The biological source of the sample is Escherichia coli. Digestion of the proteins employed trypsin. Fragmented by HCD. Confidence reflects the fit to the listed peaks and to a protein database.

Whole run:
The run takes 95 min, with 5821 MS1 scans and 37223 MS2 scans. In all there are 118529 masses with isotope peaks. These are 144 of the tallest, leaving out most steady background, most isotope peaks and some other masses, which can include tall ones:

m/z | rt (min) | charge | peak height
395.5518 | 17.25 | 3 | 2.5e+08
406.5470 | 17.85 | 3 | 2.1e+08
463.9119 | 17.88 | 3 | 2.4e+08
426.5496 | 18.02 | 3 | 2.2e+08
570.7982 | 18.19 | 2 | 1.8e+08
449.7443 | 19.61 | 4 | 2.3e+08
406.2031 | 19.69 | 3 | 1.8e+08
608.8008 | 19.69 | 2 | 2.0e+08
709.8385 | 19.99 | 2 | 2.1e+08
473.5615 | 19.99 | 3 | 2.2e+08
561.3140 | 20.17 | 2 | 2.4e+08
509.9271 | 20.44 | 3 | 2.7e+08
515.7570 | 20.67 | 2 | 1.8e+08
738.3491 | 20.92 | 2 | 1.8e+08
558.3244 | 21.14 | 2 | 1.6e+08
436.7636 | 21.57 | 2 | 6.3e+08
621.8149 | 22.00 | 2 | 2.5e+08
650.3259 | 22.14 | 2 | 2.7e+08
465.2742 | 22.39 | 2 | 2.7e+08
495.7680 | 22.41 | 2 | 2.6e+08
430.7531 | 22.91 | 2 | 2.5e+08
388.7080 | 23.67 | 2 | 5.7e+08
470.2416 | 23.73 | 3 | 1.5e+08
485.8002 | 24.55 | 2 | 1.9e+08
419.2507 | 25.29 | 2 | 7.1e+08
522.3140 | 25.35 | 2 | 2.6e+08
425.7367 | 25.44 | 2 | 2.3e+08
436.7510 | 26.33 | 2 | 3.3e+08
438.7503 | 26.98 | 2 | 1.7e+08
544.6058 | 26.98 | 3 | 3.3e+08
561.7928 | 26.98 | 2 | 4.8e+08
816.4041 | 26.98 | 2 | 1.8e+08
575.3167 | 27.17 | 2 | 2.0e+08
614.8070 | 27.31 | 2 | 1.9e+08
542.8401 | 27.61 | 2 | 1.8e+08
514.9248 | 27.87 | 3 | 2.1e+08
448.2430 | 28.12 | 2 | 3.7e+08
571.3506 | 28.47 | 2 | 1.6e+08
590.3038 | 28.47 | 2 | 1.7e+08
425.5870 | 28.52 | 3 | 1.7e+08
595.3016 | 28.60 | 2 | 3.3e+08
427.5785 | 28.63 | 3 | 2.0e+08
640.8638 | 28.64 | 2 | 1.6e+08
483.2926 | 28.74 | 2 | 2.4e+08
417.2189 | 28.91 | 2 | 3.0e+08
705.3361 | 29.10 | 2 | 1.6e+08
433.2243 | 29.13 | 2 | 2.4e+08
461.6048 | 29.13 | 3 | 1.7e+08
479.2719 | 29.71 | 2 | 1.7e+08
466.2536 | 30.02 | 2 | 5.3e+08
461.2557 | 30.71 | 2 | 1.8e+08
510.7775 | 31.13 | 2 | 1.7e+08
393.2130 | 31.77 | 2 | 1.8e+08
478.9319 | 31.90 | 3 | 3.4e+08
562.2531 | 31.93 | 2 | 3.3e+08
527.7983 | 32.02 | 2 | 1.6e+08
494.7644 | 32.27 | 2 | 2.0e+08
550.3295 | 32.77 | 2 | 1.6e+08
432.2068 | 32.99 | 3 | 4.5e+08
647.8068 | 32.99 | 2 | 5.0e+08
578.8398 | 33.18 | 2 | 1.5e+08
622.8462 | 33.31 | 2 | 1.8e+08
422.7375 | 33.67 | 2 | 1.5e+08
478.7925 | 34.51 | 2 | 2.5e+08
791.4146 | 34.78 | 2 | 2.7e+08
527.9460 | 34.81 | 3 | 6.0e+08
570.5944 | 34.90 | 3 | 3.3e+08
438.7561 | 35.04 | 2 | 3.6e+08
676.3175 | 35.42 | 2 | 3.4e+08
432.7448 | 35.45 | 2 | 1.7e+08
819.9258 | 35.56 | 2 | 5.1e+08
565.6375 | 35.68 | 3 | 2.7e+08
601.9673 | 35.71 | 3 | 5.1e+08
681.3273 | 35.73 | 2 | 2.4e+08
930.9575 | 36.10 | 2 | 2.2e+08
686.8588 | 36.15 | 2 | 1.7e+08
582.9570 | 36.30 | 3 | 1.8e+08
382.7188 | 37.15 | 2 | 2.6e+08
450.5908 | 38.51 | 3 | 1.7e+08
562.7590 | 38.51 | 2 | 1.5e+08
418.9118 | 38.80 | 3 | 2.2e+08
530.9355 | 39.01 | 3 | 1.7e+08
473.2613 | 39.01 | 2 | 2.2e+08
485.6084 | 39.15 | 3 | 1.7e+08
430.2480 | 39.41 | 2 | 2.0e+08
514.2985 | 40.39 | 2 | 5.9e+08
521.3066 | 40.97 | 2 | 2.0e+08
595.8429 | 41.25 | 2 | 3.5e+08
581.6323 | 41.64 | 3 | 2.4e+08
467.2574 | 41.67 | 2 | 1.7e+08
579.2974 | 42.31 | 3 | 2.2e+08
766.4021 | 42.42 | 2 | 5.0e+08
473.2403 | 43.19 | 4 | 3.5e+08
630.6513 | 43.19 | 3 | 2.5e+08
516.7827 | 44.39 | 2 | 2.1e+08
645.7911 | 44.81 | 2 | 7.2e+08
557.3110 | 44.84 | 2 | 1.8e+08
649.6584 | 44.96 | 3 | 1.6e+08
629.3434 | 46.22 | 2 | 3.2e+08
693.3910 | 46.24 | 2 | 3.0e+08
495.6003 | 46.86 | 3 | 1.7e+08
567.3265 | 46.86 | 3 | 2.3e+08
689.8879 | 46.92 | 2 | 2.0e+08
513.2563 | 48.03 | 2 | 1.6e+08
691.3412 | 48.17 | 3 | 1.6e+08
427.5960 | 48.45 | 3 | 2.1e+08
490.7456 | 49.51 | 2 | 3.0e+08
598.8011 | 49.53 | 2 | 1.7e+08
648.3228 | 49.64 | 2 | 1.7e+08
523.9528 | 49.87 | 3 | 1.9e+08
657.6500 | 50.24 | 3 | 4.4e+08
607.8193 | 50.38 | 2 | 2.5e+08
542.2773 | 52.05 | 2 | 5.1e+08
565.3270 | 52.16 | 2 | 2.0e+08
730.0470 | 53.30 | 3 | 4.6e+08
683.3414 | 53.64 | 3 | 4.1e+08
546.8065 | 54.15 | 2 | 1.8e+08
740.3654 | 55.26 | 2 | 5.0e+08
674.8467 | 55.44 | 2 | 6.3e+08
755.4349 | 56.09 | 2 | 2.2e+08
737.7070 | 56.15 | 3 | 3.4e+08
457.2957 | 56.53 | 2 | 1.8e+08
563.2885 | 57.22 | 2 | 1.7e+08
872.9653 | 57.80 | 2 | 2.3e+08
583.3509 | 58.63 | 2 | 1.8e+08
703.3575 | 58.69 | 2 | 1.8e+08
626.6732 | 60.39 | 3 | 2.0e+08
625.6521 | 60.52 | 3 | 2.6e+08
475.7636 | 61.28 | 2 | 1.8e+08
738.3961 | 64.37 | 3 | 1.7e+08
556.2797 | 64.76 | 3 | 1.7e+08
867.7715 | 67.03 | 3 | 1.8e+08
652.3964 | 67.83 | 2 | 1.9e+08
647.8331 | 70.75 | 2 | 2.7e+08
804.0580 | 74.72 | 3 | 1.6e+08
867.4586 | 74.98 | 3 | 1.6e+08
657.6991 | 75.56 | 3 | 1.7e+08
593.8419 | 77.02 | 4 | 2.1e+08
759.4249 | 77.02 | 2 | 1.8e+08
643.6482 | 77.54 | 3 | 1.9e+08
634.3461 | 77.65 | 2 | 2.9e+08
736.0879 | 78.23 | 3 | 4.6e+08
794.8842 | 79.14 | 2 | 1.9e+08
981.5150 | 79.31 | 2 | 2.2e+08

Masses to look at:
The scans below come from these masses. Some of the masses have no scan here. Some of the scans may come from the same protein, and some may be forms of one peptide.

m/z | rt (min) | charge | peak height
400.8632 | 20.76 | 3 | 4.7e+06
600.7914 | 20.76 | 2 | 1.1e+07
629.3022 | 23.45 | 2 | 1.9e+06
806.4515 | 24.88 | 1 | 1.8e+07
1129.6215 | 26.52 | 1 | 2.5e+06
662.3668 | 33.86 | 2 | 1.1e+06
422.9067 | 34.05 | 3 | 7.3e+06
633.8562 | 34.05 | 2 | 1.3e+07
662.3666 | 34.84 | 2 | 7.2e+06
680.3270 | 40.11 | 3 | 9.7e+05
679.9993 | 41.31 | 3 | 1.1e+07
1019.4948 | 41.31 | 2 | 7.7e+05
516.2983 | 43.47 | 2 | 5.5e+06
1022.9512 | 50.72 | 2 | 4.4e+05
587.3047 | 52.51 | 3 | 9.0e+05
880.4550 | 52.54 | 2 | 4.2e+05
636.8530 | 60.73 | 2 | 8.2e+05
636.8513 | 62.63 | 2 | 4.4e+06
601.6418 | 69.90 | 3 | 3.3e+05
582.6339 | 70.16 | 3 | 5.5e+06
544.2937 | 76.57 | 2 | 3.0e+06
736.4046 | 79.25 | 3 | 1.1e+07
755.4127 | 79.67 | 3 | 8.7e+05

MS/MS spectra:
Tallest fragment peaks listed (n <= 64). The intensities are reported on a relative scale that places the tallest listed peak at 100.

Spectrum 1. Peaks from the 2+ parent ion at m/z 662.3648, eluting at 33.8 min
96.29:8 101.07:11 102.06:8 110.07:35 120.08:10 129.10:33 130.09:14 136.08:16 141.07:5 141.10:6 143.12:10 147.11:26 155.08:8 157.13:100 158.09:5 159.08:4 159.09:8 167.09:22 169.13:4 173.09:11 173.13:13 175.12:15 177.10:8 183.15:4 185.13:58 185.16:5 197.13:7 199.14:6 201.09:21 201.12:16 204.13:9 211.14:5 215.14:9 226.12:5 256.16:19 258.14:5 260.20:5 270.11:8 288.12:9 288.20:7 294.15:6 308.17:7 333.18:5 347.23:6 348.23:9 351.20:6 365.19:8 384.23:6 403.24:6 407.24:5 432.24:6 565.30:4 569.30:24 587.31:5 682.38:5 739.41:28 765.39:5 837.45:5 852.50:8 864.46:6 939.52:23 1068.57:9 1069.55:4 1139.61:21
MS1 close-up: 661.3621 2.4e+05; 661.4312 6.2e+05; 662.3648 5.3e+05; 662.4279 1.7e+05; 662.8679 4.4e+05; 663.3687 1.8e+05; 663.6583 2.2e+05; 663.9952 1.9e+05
Candidates:
#1 AIAESIGIHVE[Carbamidomethyl]K	0.50
#2 AIAESIGIH[Carbamidomethyl]VEK	0.20
#3 something else	0.30
Same sequence; the site is what is uncertain.
Labelled peaks for the leading candidate: y1 = 147.11, y2 = 333.18, y3 = 432.24, y4 = 569.30, y6 = 739.41, y7 = 852.50, y8 = 939.52, y9 = 1068.57, y10 = 1139.61, b2 = 185.13, b3 = 256.16, y1-H2O = 129.10, y1-NH3 = 130.09, a2 = 157.13, int. AE-CO = 173.09, int. SI-CO = 173.13, int. AE = 201.09, int. SI = 201.12, int. SIG = 258.14, int. AES-H2O = 270.11, int. AES = 288.12, int. GIH = 308.17, int. GIHV = 407.24, immonium E = 102.06, immonium H = 110.07

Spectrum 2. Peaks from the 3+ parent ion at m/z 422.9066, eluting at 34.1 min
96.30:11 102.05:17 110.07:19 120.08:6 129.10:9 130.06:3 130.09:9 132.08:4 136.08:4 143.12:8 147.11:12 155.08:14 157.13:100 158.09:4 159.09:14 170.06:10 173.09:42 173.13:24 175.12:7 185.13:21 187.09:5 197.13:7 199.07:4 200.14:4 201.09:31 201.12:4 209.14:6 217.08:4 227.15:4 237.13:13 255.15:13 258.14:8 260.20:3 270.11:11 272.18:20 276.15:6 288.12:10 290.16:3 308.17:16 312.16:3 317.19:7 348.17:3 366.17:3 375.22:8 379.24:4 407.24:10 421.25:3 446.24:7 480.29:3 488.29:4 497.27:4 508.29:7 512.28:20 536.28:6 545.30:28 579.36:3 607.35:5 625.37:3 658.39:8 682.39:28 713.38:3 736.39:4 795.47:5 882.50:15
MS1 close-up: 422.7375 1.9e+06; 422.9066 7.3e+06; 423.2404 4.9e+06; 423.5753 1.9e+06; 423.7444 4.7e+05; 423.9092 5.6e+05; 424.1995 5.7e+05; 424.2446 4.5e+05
Candidates:
#1 AIAESIGIHVEK	0.99
Labelled peaks: y1 = 147.11, y2 = 276.15, y3 = 375.22, y4 = 512.28, y5 = 625.37, y6 = 682.39, y7 = 795.47, y8 = 882.50, b2 = 185.13, y1-H2O = 129.10, y1-NH3 = 130.09, y2-H2O = 258.14, y5-H2O = 607.35, y9-H2O++ = 497.27, a2 = 157.13, int. AES-H2O = 270.11, int. AES = 288.12, int. GIH = 308.17, int. HVE-H2O = 348.17, int. HVE = 366.17, int. GIHV = 407.24, immonium E = 102.05, immonium H = 110.07
Probable co-eluting peptide: WIVEAAR (2+), giving y1 = 175.12, y3 = 317.19, y4 = 446.24, y5 = 545.30, y6 = 658.39

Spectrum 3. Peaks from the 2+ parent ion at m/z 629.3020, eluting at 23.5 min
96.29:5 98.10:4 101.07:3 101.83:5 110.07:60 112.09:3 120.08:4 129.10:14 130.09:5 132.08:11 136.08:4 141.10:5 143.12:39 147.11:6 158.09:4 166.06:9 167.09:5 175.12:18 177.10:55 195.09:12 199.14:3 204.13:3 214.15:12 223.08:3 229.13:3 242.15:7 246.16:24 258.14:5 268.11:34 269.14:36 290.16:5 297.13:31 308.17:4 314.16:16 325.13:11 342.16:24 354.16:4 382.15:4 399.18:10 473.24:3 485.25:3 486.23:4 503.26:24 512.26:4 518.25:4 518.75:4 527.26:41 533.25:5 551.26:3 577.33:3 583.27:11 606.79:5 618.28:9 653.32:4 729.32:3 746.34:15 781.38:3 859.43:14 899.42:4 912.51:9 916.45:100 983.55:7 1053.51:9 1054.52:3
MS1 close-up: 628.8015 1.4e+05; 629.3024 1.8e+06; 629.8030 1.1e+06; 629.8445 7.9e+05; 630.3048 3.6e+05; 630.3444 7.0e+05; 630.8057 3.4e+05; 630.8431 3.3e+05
Candidates:
#1 [Carbamidomethyl]-FHGLQDQEAR	0.85
#2 something else	0.15
Labelled peaks: y1 = 175.12, y2 = 246.16, y4 = 503.26, y5 = 618.28, y6 = 746.34, y7 = 859.43, y8 = 916.45, y9 = 1053.51, y9++ = 527.26, b2 = 342.16, b3 = 399.18, b4 = 512.26, y1-NH3 = 158.09, y2-NH3 = 229.13, y4-H2O = 485.25, y4-NH3 = 486.23, y6-NH3 = 729.32, y8-NH3 = 899.42, y9-H2O++ = 518.25, y9-NH3++ = 518.75, a1 = 177.10, a2 = 314.16, int. HG-CO = 167.09, int. HG = 195.09, int. LQ-CO = 214.15, int. LQ = 242.15, int. HGL = 308.17, immonium Q = 101.07, immonium H = 110.07, immonium R-NH3 = 112.09, immonium F = 120.08

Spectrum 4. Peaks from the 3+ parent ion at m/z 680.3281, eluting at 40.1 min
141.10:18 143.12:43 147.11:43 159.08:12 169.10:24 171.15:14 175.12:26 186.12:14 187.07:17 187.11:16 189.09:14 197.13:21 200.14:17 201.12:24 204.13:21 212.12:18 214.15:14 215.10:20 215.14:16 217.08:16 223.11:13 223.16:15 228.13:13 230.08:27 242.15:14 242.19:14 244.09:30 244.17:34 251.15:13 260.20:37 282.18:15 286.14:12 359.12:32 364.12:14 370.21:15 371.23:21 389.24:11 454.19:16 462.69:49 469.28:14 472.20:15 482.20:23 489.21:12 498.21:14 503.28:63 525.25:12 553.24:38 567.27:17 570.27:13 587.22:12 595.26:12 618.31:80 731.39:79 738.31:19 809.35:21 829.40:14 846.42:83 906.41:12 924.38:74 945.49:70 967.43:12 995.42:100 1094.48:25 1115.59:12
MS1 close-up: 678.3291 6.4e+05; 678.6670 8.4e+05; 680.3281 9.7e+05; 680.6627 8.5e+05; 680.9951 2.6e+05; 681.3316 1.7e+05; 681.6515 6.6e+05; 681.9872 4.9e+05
Candidates:
#1 SEQHAQGADAVVDLN[Deamidated]NELK	0.95
#2 SEQHAQGADAVVDLNN[Deamidated]ELK	0.05
Same sequence; the site is what is uncertain.
Labelled peaks for the leading candidate: y1 = 147.11, y2 = 260.20, y3 = 389.24, y4 = 503.28, y5 = 618.31, y6 = 731.39, y7 = 846.42, y8 = 945.49, y10 = 1115.59, b2 = 217.08, b4 = 482.20, b5 = 553.24, b7 = 738.31, b8 = 809.35, b9 = 924.38, b9++ = 462.69, b10 = 995.42, b10++ = 498.21, b11 = 1094.48, y2-H2O = 242.19, y3-H2O = 371.23, y7-NH3 = 829.40, b10-H2O++ = 489.21, a2 = 189.09, a10 = 967.43, int. AD-CO = 159.08, int. AD = 187.07, int. VD-CO = 187.11, int. VD = 215.10, int. N[Deamidated]N = 230.08, int. NE = 244.09, int. DAV = 286.14, int. N[Deamidated]NE = 359.12

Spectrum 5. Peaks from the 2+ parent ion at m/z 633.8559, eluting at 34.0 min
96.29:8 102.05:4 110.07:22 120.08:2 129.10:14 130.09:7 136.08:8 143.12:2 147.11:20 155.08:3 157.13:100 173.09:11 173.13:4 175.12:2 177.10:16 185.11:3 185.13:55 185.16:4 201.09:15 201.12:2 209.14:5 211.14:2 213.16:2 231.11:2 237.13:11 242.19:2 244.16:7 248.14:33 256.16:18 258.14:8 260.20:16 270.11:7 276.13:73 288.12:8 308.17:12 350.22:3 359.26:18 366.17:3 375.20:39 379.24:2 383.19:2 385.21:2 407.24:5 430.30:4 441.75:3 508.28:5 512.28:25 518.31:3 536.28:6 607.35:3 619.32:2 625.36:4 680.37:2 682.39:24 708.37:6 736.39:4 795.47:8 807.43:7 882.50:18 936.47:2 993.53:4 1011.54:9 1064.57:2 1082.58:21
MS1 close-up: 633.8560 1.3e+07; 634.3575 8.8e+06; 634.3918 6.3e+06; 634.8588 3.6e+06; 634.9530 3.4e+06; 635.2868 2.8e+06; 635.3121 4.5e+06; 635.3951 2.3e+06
The same neutral mass as scan 2, at another charge and at about the same time. Shared peaks include that scan's b2, y1, y4, y5, y6, y7 and y8.
Candidates:
#1 AIAESIGIHVEK	0.99
Labelled peaks: y1 = 147.11, y4 = 512.28, y5 = 625.36, y6 = 682.39, y7 = 795.47, y8 = 882.50, y8++ = 441.75, y9 = 1011.54, y10 = 1082.58, b2 = 185.13, b3 = 256.16, b4 = 385.21, y1-H2O = 129.10, y1-NH3 = 130.09, y2-H2O = 258.14, y5-H2O = 607.35, y9-H2O = 993.53, y10-H2O = 1064.57, a2 = 157.13, int. AE-CO = 173.09, int. SI-CO = 173.13, int. AE = 201.09, int. SI = 201.12, int. HV-CO = 209.14, int. HV = 237.13, int. AES-H2O = 270.11, int. AES = 288.12, int. GIH = 308.17, int. IHV = 350.22, int. HVE = 366.17, int. GIHV = 407.24, immonium E = 102.05, immonium H = 110.07

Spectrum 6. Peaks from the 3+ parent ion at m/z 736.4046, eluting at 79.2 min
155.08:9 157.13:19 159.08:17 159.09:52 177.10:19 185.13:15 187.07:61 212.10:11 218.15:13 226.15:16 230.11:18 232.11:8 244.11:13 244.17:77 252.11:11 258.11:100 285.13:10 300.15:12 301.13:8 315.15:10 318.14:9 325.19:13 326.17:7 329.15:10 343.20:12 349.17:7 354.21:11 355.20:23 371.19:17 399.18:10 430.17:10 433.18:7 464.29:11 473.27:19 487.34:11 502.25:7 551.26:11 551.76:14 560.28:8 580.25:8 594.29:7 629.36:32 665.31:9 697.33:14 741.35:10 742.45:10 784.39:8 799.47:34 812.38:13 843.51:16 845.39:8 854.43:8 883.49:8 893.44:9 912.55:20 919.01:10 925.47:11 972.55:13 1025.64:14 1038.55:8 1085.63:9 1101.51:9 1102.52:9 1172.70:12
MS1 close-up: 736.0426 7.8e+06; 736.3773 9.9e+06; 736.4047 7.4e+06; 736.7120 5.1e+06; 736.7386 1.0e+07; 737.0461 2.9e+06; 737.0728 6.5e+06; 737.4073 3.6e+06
Candidates:
#1 ADALAGWVNHFLLGLGVTQPK	0.99
Labelled peaks: y2 = 244.17, y4 = 473.27, y6 = 629.36, y7 = 742.45, y8 = 799.47, y9 = 912.55, y10 = 1025.64, y11 = 1172.70, y16++ = 883.49, y17++ = 919.01, b2 = 187.07, b3 = 258.11, b4 = 371.19, y2-H2O = 226.15, y3-H2O = 354.21, y3-NH3 = 355.20, a2 = 159.08, a3 = 230.11, a4 = 343.20, int. AL-CO = 157.13, int. AL = 185.13, int. GW = 244.11, int. NH = 252.11, int. HF = 285.13, int. DAL = 300.15, int. AGW = 315.15, int. NHF = 399.18, immonium W = 159.09

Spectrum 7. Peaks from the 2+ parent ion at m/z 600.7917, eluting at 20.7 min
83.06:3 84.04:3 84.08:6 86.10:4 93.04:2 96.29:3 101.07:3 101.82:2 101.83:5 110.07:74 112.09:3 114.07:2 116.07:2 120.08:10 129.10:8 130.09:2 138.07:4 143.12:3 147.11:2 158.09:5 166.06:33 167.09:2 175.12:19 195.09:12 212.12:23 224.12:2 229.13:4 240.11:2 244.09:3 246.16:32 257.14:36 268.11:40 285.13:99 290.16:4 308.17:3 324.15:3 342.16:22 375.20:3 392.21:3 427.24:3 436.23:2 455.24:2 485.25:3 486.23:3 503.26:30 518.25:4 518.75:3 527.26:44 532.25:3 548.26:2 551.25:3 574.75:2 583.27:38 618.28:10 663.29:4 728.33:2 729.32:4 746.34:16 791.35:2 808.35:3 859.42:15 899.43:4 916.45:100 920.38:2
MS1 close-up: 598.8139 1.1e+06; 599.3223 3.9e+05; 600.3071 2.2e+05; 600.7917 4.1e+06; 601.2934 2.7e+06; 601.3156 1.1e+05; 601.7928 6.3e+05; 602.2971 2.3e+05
Against scan 3, this peptide measures about 57.02 Da lighter. The peaks in common include that scan's y1, y2, y4, y5, y6, y7, y8 and y9++. Moved by the same mass: that scan's b2 to 285.13, b3 to 342.16, b4 to 455.24.
Candidates:
#1 FHGLQDQEAR	0.99
Labelled peaks: y1 = 175.12, y2 = 246.16, y3 = 375.20, y4 = 503.26, y5 = 618.28, y6 = 746.34, y7 = 859.42, y8 = 916.45, y9++ = 527.26, b2 = 285.13, b3 = 342.16, b4 = 455.24, y1-NH3 = 158.09, y2-NH3 = 229.13, y4-H2O = 485.25, y4-NH3 = 486.23, y6-H2O = 728.33, y6-NH3 = 729.32, y8-NH3 = 899.43, y9-H2O++ = 518.25, y9-NH3++ = 518.75, b3-H2O = 324.15, a2 = 257.14, a4 = 427.24, int. HG-CO = 167.09, int. HG = 195.09, int. QD = 244.09, int. HGL = 308.17, int. HGLQ = 436.23, immonium E-H2O = 84.04, immonium L/I = 86.10, immonium Q = 101.07, immonium H = 110.07, immonium R-NH3 = 112.09, immonium F = 120.08

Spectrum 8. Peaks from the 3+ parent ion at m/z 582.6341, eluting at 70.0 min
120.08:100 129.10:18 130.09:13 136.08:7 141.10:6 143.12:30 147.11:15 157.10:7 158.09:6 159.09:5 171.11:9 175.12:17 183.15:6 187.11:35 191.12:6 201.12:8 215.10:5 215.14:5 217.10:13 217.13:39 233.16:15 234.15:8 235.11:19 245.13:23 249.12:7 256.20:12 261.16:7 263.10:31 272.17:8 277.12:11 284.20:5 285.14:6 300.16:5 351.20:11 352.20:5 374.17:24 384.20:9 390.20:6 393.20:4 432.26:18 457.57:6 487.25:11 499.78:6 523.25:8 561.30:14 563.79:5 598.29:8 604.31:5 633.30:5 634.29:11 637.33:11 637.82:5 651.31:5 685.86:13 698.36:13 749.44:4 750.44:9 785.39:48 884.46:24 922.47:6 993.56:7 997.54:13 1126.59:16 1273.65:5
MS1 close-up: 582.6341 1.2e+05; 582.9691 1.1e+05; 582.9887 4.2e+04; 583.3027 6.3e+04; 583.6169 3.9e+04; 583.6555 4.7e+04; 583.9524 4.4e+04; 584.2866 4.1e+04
Candidates:
#1 FDIPFELVSHEGLSR	0.99
Labelled peaks: y1 = 175.12, y4 = 432.26, y5 = 561.30, y6 = 698.36, y7 = 785.39, y7++ = 393.20, y8 = 884.46, y9 = 997.54, y10 = 1126.59, y10++ = 563.79, y11 = 1273.65, y11++ = 637.33, y12++ = 685.86, y12+++ = 457.57, b2 = 263.10, y1-NH3 = 158.09, y2-NH3 = 245.13, a2 = 235.11, int. GL-CO = 143.12, int. GL = 171.11, int. VS = 187.11, int. LS = 201.12, int. FE-CO = 249.12, int. FE = 277.12, int. EGL = 300.16, int. PFE = 374.17, int. FEL = 390.20, int. IPFE = 487.25, immonium F = 120.08

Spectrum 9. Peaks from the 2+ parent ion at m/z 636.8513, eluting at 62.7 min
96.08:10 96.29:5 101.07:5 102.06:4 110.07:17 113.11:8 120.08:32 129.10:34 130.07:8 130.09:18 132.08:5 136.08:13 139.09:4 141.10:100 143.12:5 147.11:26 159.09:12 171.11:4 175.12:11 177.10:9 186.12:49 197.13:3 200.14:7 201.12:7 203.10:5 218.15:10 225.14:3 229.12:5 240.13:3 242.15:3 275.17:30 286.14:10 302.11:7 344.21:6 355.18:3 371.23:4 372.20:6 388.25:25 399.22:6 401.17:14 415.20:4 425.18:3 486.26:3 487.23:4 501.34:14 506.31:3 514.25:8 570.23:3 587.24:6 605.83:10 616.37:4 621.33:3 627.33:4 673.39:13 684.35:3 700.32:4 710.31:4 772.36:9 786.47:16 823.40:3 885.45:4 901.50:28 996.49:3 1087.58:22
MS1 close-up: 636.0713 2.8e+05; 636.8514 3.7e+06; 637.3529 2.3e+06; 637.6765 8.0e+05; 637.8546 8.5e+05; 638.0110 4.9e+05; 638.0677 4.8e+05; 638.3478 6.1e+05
Candidates:
#1 [Carbamidomethyl]-KWDLGDILGAK	0.85
#2 something else	0.15
Labelled peaks: y1 = 147.11, y2 = 218.15, y3 = 275.17, y4 = 388.25, y5 = 501.34, y6 = 616.37, y7 = 673.39, y8 = 786.47, y9 = 901.50, y10 = 1087.58, b1 = 186.12, b2 = 372.20, b3 = 487.23, b6 = 772.36, b7 = 885.45, y1-H2O = 129.10, y1-NH3 = 130.09, y2-H2O = 200.14, y2-NH3 = 201.12, y4-NH3 = 371.23, b2-NH3 = 355.18, a2 = 344.21, int. LG-CO = 143.12, int. LG = 171.11, int. DL = 229.12, int. LGA = 242.15, int. DLG = 286.14, int. WD = 302.11, int. LGDI = 399.22, int. DLGD = 401.17, int. WDL = 415.20, immonium W = 159.09

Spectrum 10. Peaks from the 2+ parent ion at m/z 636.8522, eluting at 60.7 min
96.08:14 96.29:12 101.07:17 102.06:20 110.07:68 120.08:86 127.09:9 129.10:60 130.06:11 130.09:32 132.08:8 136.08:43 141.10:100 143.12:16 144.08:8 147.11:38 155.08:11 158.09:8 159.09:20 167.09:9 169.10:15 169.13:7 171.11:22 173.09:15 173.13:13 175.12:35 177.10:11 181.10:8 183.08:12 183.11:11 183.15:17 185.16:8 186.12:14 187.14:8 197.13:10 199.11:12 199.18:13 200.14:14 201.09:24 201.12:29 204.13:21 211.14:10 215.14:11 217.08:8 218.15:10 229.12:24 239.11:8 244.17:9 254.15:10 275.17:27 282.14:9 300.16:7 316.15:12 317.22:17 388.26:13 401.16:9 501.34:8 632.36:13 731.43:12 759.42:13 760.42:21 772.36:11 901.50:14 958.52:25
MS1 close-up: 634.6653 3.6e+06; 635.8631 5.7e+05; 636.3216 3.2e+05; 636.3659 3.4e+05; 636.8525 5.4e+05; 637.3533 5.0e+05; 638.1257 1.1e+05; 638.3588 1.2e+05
The same precursor as scan 9, but 2 min earlier. Shared peaks include scan 9's b1, b6, y1, y2, y3, y4, y5 and y9.
Candidates:
#1 [Carbamidomethyl]-KWDLGDILGAK	0.75
#2 K[Carbamidomethyl]WDLGDILGAK	0.10
Same sequence; the site is what is uncertain.
Labelled peaks for the leading candidate: y1 = 147.11, y2 = 218.15, y3 = 275.17, y4 = 388.26, y5 = 501.34, y9 = 901.50, b1 = 186.12, b6 = 772.36, y1-H2O = 129.10, y1-NH3 = 130.09, y2-H2O = 200.14, y2-NH3 = 201.12, immonium W = 159.09

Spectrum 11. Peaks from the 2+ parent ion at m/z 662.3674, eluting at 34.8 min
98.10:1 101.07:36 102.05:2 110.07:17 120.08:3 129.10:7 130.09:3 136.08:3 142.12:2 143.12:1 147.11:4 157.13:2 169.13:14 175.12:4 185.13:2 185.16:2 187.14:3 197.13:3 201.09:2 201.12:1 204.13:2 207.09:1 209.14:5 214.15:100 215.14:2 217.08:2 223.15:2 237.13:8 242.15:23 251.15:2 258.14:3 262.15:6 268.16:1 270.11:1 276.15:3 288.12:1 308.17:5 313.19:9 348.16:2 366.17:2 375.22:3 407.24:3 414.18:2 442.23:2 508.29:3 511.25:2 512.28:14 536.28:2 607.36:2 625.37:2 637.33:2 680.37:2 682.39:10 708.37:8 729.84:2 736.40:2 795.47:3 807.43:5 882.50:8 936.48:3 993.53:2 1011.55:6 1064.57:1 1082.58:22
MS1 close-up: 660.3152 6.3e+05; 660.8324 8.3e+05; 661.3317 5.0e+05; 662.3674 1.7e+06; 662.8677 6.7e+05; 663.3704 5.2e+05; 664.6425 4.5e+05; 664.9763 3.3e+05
Against scan 2, this peptide measures about 57.02 Da heavier. Shared peaks include that scan's y1, y2, y3, y4, y5, y6, y7 and y8. Shifted by that mass: that scan's b2 to 242.15.
Candidates:
#1 [Carbamidomethyl]-AIAESIGIHVEK	0.70
#2 something else	0.30
Labelled peaks: y1 = 147.11, y2 = 276.15, y3 = 375.22, y4 = 512.28, y5 = 625.37, y6 = 682.39, y7 = 795.47, y8 = 882.50, y9 = 1011.55, y10 = 1082.58, b2 = 242.15, b3 = 313.19, b4 = 442.23, y1-H2O = 129.10, y1-NH3 = 130.09, y2-H2O = 258.14, y5-H2O = 607.36, y9-H2O = 993.53, y10-H2O = 1064.57, b5-H2O = 511.25, a1 = 101.07, a2 = 214.15, int. IA-CO = 157.13, int. IA = 185.13, int. AE = 201.09, int. SI = 201.12, int. HV-CO = 209.14, int. ES = 217.08, int. IH-CO = 223.15, int. HV = 237.13, int. IH = 251.15, int. AES-H2O = 270.11, int. AES = 288.12, int. GIH = 308.17, int. HVE-H2O = 348.16, int. HVE = 366.17, int. GIHV = 407.24, immonium E = 102.05, immonium H = 110.07

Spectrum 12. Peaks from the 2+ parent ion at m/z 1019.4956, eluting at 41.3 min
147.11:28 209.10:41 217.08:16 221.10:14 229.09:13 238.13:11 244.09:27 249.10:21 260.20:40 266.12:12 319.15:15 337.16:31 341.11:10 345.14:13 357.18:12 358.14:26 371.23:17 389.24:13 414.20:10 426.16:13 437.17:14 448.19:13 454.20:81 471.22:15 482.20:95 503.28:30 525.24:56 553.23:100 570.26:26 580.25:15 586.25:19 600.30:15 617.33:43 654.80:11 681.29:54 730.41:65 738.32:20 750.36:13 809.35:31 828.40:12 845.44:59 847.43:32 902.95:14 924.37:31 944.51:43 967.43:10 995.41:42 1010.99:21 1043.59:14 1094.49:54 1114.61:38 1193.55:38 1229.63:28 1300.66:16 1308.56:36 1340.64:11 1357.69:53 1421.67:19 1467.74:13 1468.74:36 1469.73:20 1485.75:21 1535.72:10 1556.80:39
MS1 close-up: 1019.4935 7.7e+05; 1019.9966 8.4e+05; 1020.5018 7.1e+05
Relative to scan 4, the neutral mass is about 0.99 Da lighter. Shared peaks include that scan's b8, b9, b10, b11, y1, y2, y3 and y4. Shifted by that mass: scan 4's y5 to 617.33, y6 to 730.41, y7 to 845.44, y8 to 944.51, y10 to 1114.61.
Candidates:
#1 SEQHAQGADAVVDLNNELK	0.99
Labelled peaks: y1 = 147.11, y2 = 260.20, y3 = 389.24, y4 = 503.28, y5 = 617.33, y6 = 730.41, y7 = 845.44, y8 = 944.51, y9 = 1043.59, y10 = 1114.61, y11 = 1229.63, y12 = 1300.66, y13 = 1357.69, y14 = 1485.75, y15 = 1556.80, y16++ = 847.43, b2 = 217.08, b3 = 345.14, b4 = 482.20, b5 = 553.23, b6 = 681.29, b7 = 738.32, b8 = 809.35, b9 = 924.37, b10 = 995.41, b11 = 1094.49, b12 = 1193.55, b13 = 1308.56, b13++ = 654.80, b14 = 1421.67, b15 = 1535.72, y3-H2O = 371.23, y5-NH3 = 600.30, y7-NH3 = 828.40, y13-NH3 = 1340.64, y14-H2O = 1467.74, y14-NH3 = 1468.74, y17-NH3++ = 902.95, a4 = 454.20, a5 = 525.24, precursor-NH3++ = 1010.99, int. HA = 209.10, int. NN = 229.09, int. QH-CO = 238.13, int. NE = 244.09, int. QH = 266.12, int. QHA = 337.16, int. NEL = 357.18, int. NNE = 358.14, int. LNNE = 471.22

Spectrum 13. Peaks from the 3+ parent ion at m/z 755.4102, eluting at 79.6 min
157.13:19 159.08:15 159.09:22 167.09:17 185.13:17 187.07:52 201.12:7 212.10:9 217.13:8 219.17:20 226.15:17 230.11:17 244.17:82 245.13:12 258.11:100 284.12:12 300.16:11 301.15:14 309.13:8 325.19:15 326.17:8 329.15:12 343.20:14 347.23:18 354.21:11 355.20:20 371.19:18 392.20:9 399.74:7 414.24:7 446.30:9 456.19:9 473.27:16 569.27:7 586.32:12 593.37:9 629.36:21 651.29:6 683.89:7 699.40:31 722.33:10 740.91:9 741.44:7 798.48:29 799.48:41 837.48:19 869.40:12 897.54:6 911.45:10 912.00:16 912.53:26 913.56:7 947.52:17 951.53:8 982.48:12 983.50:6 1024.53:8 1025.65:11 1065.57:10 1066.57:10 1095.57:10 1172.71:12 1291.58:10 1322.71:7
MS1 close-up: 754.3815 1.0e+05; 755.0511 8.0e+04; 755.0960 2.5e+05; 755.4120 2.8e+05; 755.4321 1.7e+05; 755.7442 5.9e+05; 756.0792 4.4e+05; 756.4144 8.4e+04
Relative to scan 6, this peptide measures about 57.02 Da heavier. The peaks in common include scan 6's b2, b3, b4, y2, y4, y6 and y11. Moved by the same mass, divided by the ion's charge: scan 6's y16++ to 912.00, y17++ to 947.52.
Candidates:
#1 ADALAGWVNH[Carbamidomethyl]FLLGLGVTQPK	0.75
#2 something else	0.25
Labelled peaks: y2 = 244.17, y4 = 473.27, y6 = 629.36, y11 = 1172.71, y12++ = 683.89, y13++ = 740.91, y16++ = 912.00, y17++ = 947.52, b2 = 187.07, b3 = 258.11, b4 = 371.19, y2-H2O = 226.15, y3-H2O = 354.21, y3-NH3 = 355.20, a2 = 159.08, a3 = 230.11, a4 = 343.20, int. AL-CO = 157.13, int. AL = 185.13, int. VT = 201.12, int. DAL = 300.16, int. NH[Carbamidomethyl] = 309.13, immonium W = 159.09

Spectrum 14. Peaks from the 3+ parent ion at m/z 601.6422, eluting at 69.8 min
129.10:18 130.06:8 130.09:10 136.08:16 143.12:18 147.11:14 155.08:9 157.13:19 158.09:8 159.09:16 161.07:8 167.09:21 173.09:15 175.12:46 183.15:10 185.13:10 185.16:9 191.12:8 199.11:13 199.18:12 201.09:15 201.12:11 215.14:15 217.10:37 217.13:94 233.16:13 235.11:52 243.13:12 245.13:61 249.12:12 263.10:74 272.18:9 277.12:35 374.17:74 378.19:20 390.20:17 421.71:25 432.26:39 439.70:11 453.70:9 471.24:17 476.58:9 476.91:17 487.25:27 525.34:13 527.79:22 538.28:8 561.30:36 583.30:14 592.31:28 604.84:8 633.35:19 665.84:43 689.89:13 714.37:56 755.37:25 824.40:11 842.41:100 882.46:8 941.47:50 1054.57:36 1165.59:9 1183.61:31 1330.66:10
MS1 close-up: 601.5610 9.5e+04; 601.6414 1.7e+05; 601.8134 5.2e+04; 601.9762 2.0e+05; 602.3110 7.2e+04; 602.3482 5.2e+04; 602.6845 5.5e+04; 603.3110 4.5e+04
Against scan 8, this peptide measures about 57.02 Da heavier. Shared peaks include scan 8's b2, y1, y4 and y5. Shifted by that mass, divided by the ion's charge: that scan's y6 to 755.37, y7 to 842.41, y7++ to 421.71, y8 to 941.47, y9 to 1054.57.
Candidates:
#1 FDIPFELVSH[Carbamidomethyl]EGLSR	0.90
Labelled peaks: y1 = 175.12, y4 = 432.26, y5 = 561.30, y6 = 755.37, y6++ = 378.19, y7 = 842.41, y7++ = 421.71, y8 = 941.47, y8++ = 471.24, y9 = 1054.57, y9++ = 527.79, y10 = 1183.61, y10++ = 592.31, y11 = 1330.66, y11++ = 665.84, y12++ = 714.37, y12+++ = 476.58, b2 = 263.10, y1-NH3 = 158.09, y2-NH3 = 245.13, y7-H2O = 824.40, y10-H2O = 1165.59, y10-H2O++ = 583.30, a2 = 235.11, int. LS = 201.12, int. EL-CO = 215.14, int. EL = 243.13, int. FE-CO = 249.12, int. FE = 277.12, int. PFE = 374.17, int. FEL = 390.20, int. IPFE = 487.25

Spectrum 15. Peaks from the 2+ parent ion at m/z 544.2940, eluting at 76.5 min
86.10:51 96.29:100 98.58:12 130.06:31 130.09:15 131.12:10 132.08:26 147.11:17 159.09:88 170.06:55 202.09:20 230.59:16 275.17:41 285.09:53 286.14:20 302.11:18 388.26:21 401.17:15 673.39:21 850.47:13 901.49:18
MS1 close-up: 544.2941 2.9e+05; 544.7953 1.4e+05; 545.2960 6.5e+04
Relative to scan 9, the neutral mass is about 185.11 Da lighter. The peaks in common include that scan's y1, y3, y4, y7 and y9. Shifted by that mass: that scan's b3 to 302.11 (b2 here).
Candidates:
#1 WDLGDILGAK	0.99
Labelled peaks: y1 = 147.11, y3 = 275.17, y4 = 388.26, y7 = 673.39, y9 = 901.49, b2 = 302.11, y1-NH3 = 130.09, int. DLG = 286.14, int. DLGD = 401.17, immonium L/I = 86.10, immonium W = 159.09

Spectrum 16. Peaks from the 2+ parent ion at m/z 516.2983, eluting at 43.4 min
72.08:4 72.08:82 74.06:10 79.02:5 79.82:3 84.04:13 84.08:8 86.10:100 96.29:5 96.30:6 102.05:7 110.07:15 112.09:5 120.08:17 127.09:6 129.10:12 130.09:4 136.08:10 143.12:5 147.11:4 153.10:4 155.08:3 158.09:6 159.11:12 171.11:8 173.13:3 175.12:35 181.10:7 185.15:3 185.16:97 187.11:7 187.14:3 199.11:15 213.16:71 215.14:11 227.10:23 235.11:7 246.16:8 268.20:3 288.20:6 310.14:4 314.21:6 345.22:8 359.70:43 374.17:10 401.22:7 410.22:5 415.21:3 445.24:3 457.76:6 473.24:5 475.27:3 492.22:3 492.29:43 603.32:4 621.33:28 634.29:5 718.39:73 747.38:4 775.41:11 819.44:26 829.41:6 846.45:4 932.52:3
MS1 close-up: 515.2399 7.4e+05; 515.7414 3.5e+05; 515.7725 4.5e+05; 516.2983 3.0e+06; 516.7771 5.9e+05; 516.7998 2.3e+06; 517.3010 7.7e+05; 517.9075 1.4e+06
Candidates:
#1 VLTPEFVAR	0.99
Labelled peaks: y1 = 175.12, y2 = 246.16, y3 = 345.22, y4 = 492.29, y5 = 621.33, y6 = 718.39, y6++ = 359.70, y7 = 819.44, y7++ = 410.22, y8 = 932.52, b2 = 213.16, b3 = 314.21, y1-NH3 = 158.09, y4-NH3 = 475.27, y5-H2O = 603.32, y7-H2O++ = 401.22, y8-H2O++ = 457.76, a2 = 185.16, int. VA-CO = 143.12, int. VA = 171.11, int. TP-H2O = 181.10, int. LT-CO = 187.14, int. TP = 199.11, int. LT = 215.14, int. PE = 227.10, int. PEF = 374.17, int. PEFV = 473.24, immonium V = 72.08, immonium T = 74.06, immonium E-H2O = 84.04, immonium L/I = 86.10, immonium E = 102.05, immonium R-NH3 = 112.09, immonium F = 120.08

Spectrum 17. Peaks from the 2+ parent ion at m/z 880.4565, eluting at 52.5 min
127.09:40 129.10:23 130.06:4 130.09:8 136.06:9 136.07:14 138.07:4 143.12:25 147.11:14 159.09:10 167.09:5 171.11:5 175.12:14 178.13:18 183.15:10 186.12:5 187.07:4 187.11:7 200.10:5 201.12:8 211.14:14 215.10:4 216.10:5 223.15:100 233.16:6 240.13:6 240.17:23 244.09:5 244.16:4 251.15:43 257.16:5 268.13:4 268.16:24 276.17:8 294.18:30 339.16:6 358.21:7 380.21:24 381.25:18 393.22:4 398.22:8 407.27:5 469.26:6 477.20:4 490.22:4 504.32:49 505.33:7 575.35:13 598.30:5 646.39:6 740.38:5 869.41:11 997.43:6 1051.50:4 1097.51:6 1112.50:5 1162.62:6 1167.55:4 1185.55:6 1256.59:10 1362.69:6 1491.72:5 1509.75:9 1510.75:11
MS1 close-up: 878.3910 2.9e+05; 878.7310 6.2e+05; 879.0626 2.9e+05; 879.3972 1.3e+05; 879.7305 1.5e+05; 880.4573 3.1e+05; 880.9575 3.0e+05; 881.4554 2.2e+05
Candidates:
#1 HIFAEENSSVAAPLFK	0.99
Labelled peaks: y1 = 147.11, y2 = 294.18, y3 = 407.27, y4 = 504.32, y5 = 575.35, y6 = 646.39, y11 = 1162.62, y13 = 1362.69, y14 = 1509.75, b2 = 251.15, b3 = 398.22, b4 = 469.26, b5 = 598.30, b11 = 1185.55, b12 = 1256.59, y1-H2O = 129.10, y1-NH3 = 130.09, y2-H2O = 276.17, y14-H2O = 1491.72, b3-H2O = 380.21, b9-H2O = 997.43, b11-H2O = 1167.55, a2 = 223.15, int. VA-CO = 143.12, int. VA = 171.11, int. PL-CO = 183.15, int. SV = 187.11, int. PL = 211.14, int. EN-CO = 216.10, int. AAP = 240.13, int. EN = 244.09, int. PLF = 358.21, y14 M+1 = 1510.75

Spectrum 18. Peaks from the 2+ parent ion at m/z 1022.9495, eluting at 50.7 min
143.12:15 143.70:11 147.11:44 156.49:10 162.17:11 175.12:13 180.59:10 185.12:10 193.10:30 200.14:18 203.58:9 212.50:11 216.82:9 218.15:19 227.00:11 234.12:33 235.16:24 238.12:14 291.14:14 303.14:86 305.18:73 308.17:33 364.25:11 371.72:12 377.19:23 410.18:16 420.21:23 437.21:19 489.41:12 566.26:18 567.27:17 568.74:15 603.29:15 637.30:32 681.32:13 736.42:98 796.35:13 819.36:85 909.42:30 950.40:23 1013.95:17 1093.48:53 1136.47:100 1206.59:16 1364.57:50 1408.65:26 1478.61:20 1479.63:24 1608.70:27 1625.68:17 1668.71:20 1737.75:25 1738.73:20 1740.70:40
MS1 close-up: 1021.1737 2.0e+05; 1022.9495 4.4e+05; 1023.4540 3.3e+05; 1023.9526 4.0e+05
Candidates:
#1 [Carbamidomethyl]-YRPETDMADLDNFDSAK	0.70
#2 something else	0.30
Labelled peaks: y1 = 147.11, y2 = 218.15, y3 = 305.18, y4 = 420.21, y5 = 567.27, y6 = 681.32, y7 = 796.35, y8 = 909.42, y15 = 1668.71, b2 = 377.19, b4 = 603.29, b6 = 819.36, b7 = 950.40, b9 = 1136.47, b9++ = 568.74, b11 = 1364.57, b12 = 1478.61, b13 = 1625.68, b14 = 1740.70, y2-H2O = 200.14, a1 = 193.10, precursor-H2O++ = 1013.95

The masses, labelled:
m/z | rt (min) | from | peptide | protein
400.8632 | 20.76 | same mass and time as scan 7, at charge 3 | FHGLQDQEAR | lysS
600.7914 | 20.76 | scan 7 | FHGLQDQEAR | lysS
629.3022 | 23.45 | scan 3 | [Carbamidomethyl]-FHGLQDQEAR | lysS
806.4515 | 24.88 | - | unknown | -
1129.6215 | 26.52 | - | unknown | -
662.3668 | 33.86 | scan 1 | AIAESIGIHVE[Carbamidomethyl]K (uncertain) | lysS, if the peptide is right
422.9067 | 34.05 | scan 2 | AIAESIGIHVEK | lysS
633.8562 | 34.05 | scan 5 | AIAESIGIHVEK | lysS
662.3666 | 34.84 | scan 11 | [Carbamidomethyl]-AIAESIGIHVEK (uncertain) | lysS, if the peptide is right
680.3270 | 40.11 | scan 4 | SEQHAQGADAVVDLN[Deamidated]NELK (site uncertain) | lysS
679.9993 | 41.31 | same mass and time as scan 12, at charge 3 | SEQHAQGADAVVDLNNELK | lysS
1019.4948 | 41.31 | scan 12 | SEQHAQGADAVVDLNNELK | lysS
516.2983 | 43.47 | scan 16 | VLTPEFVAR | purU
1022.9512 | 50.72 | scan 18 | [Carbamidomethyl]-YRPETDMADLDNFDSAK (uncertain) | lysS, if the peptide is right
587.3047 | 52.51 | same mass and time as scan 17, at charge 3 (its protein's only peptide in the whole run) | HIFAEENSSVAAPLFK | clsA (rests on one peptide)
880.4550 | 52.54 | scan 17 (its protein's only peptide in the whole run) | HIFAEENSSVAAPLFK | clsA (rests on one peptide)
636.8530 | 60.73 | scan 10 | [Carbamidomethyl]-KWDLGDILGAK (site uncertain) | lysS
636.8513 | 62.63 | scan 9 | [Carbamidomethyl]-KWDLGDILGAK | lysS
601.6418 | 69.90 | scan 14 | FDIPFELVSH[Carbamidomethyl]EGLSR | a variant or close relative of purU
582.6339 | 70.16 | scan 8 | FDIPFELVSHEGLSR | a variant or close relative of purU
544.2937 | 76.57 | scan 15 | WDLGDILGAK | lysS
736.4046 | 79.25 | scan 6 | ADALAGWVNHFLLGLGVTQPK | ygfB
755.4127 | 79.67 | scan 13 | ADALAGWVNH[Carbamidomethyl]FLLGLGVTQPK (uncertain) | ygfB, if the peptide is right

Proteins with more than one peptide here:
- Scans 2, 3, 4, 5, 7, 9, 10, 12 and 15: 5 peptides of Lysine--tRNA ligase (lysS, P0A8N3). These scans cover residues 2-20, 115-125, 157-166 and 353-364 of its 505 residues. Scans 1, 11 and 18 may belong here too.
- Scans 8, 14 and 16: 2 peptides of Formyltetrahydrofolate deformylase (purU, P37051) or of its close relatives.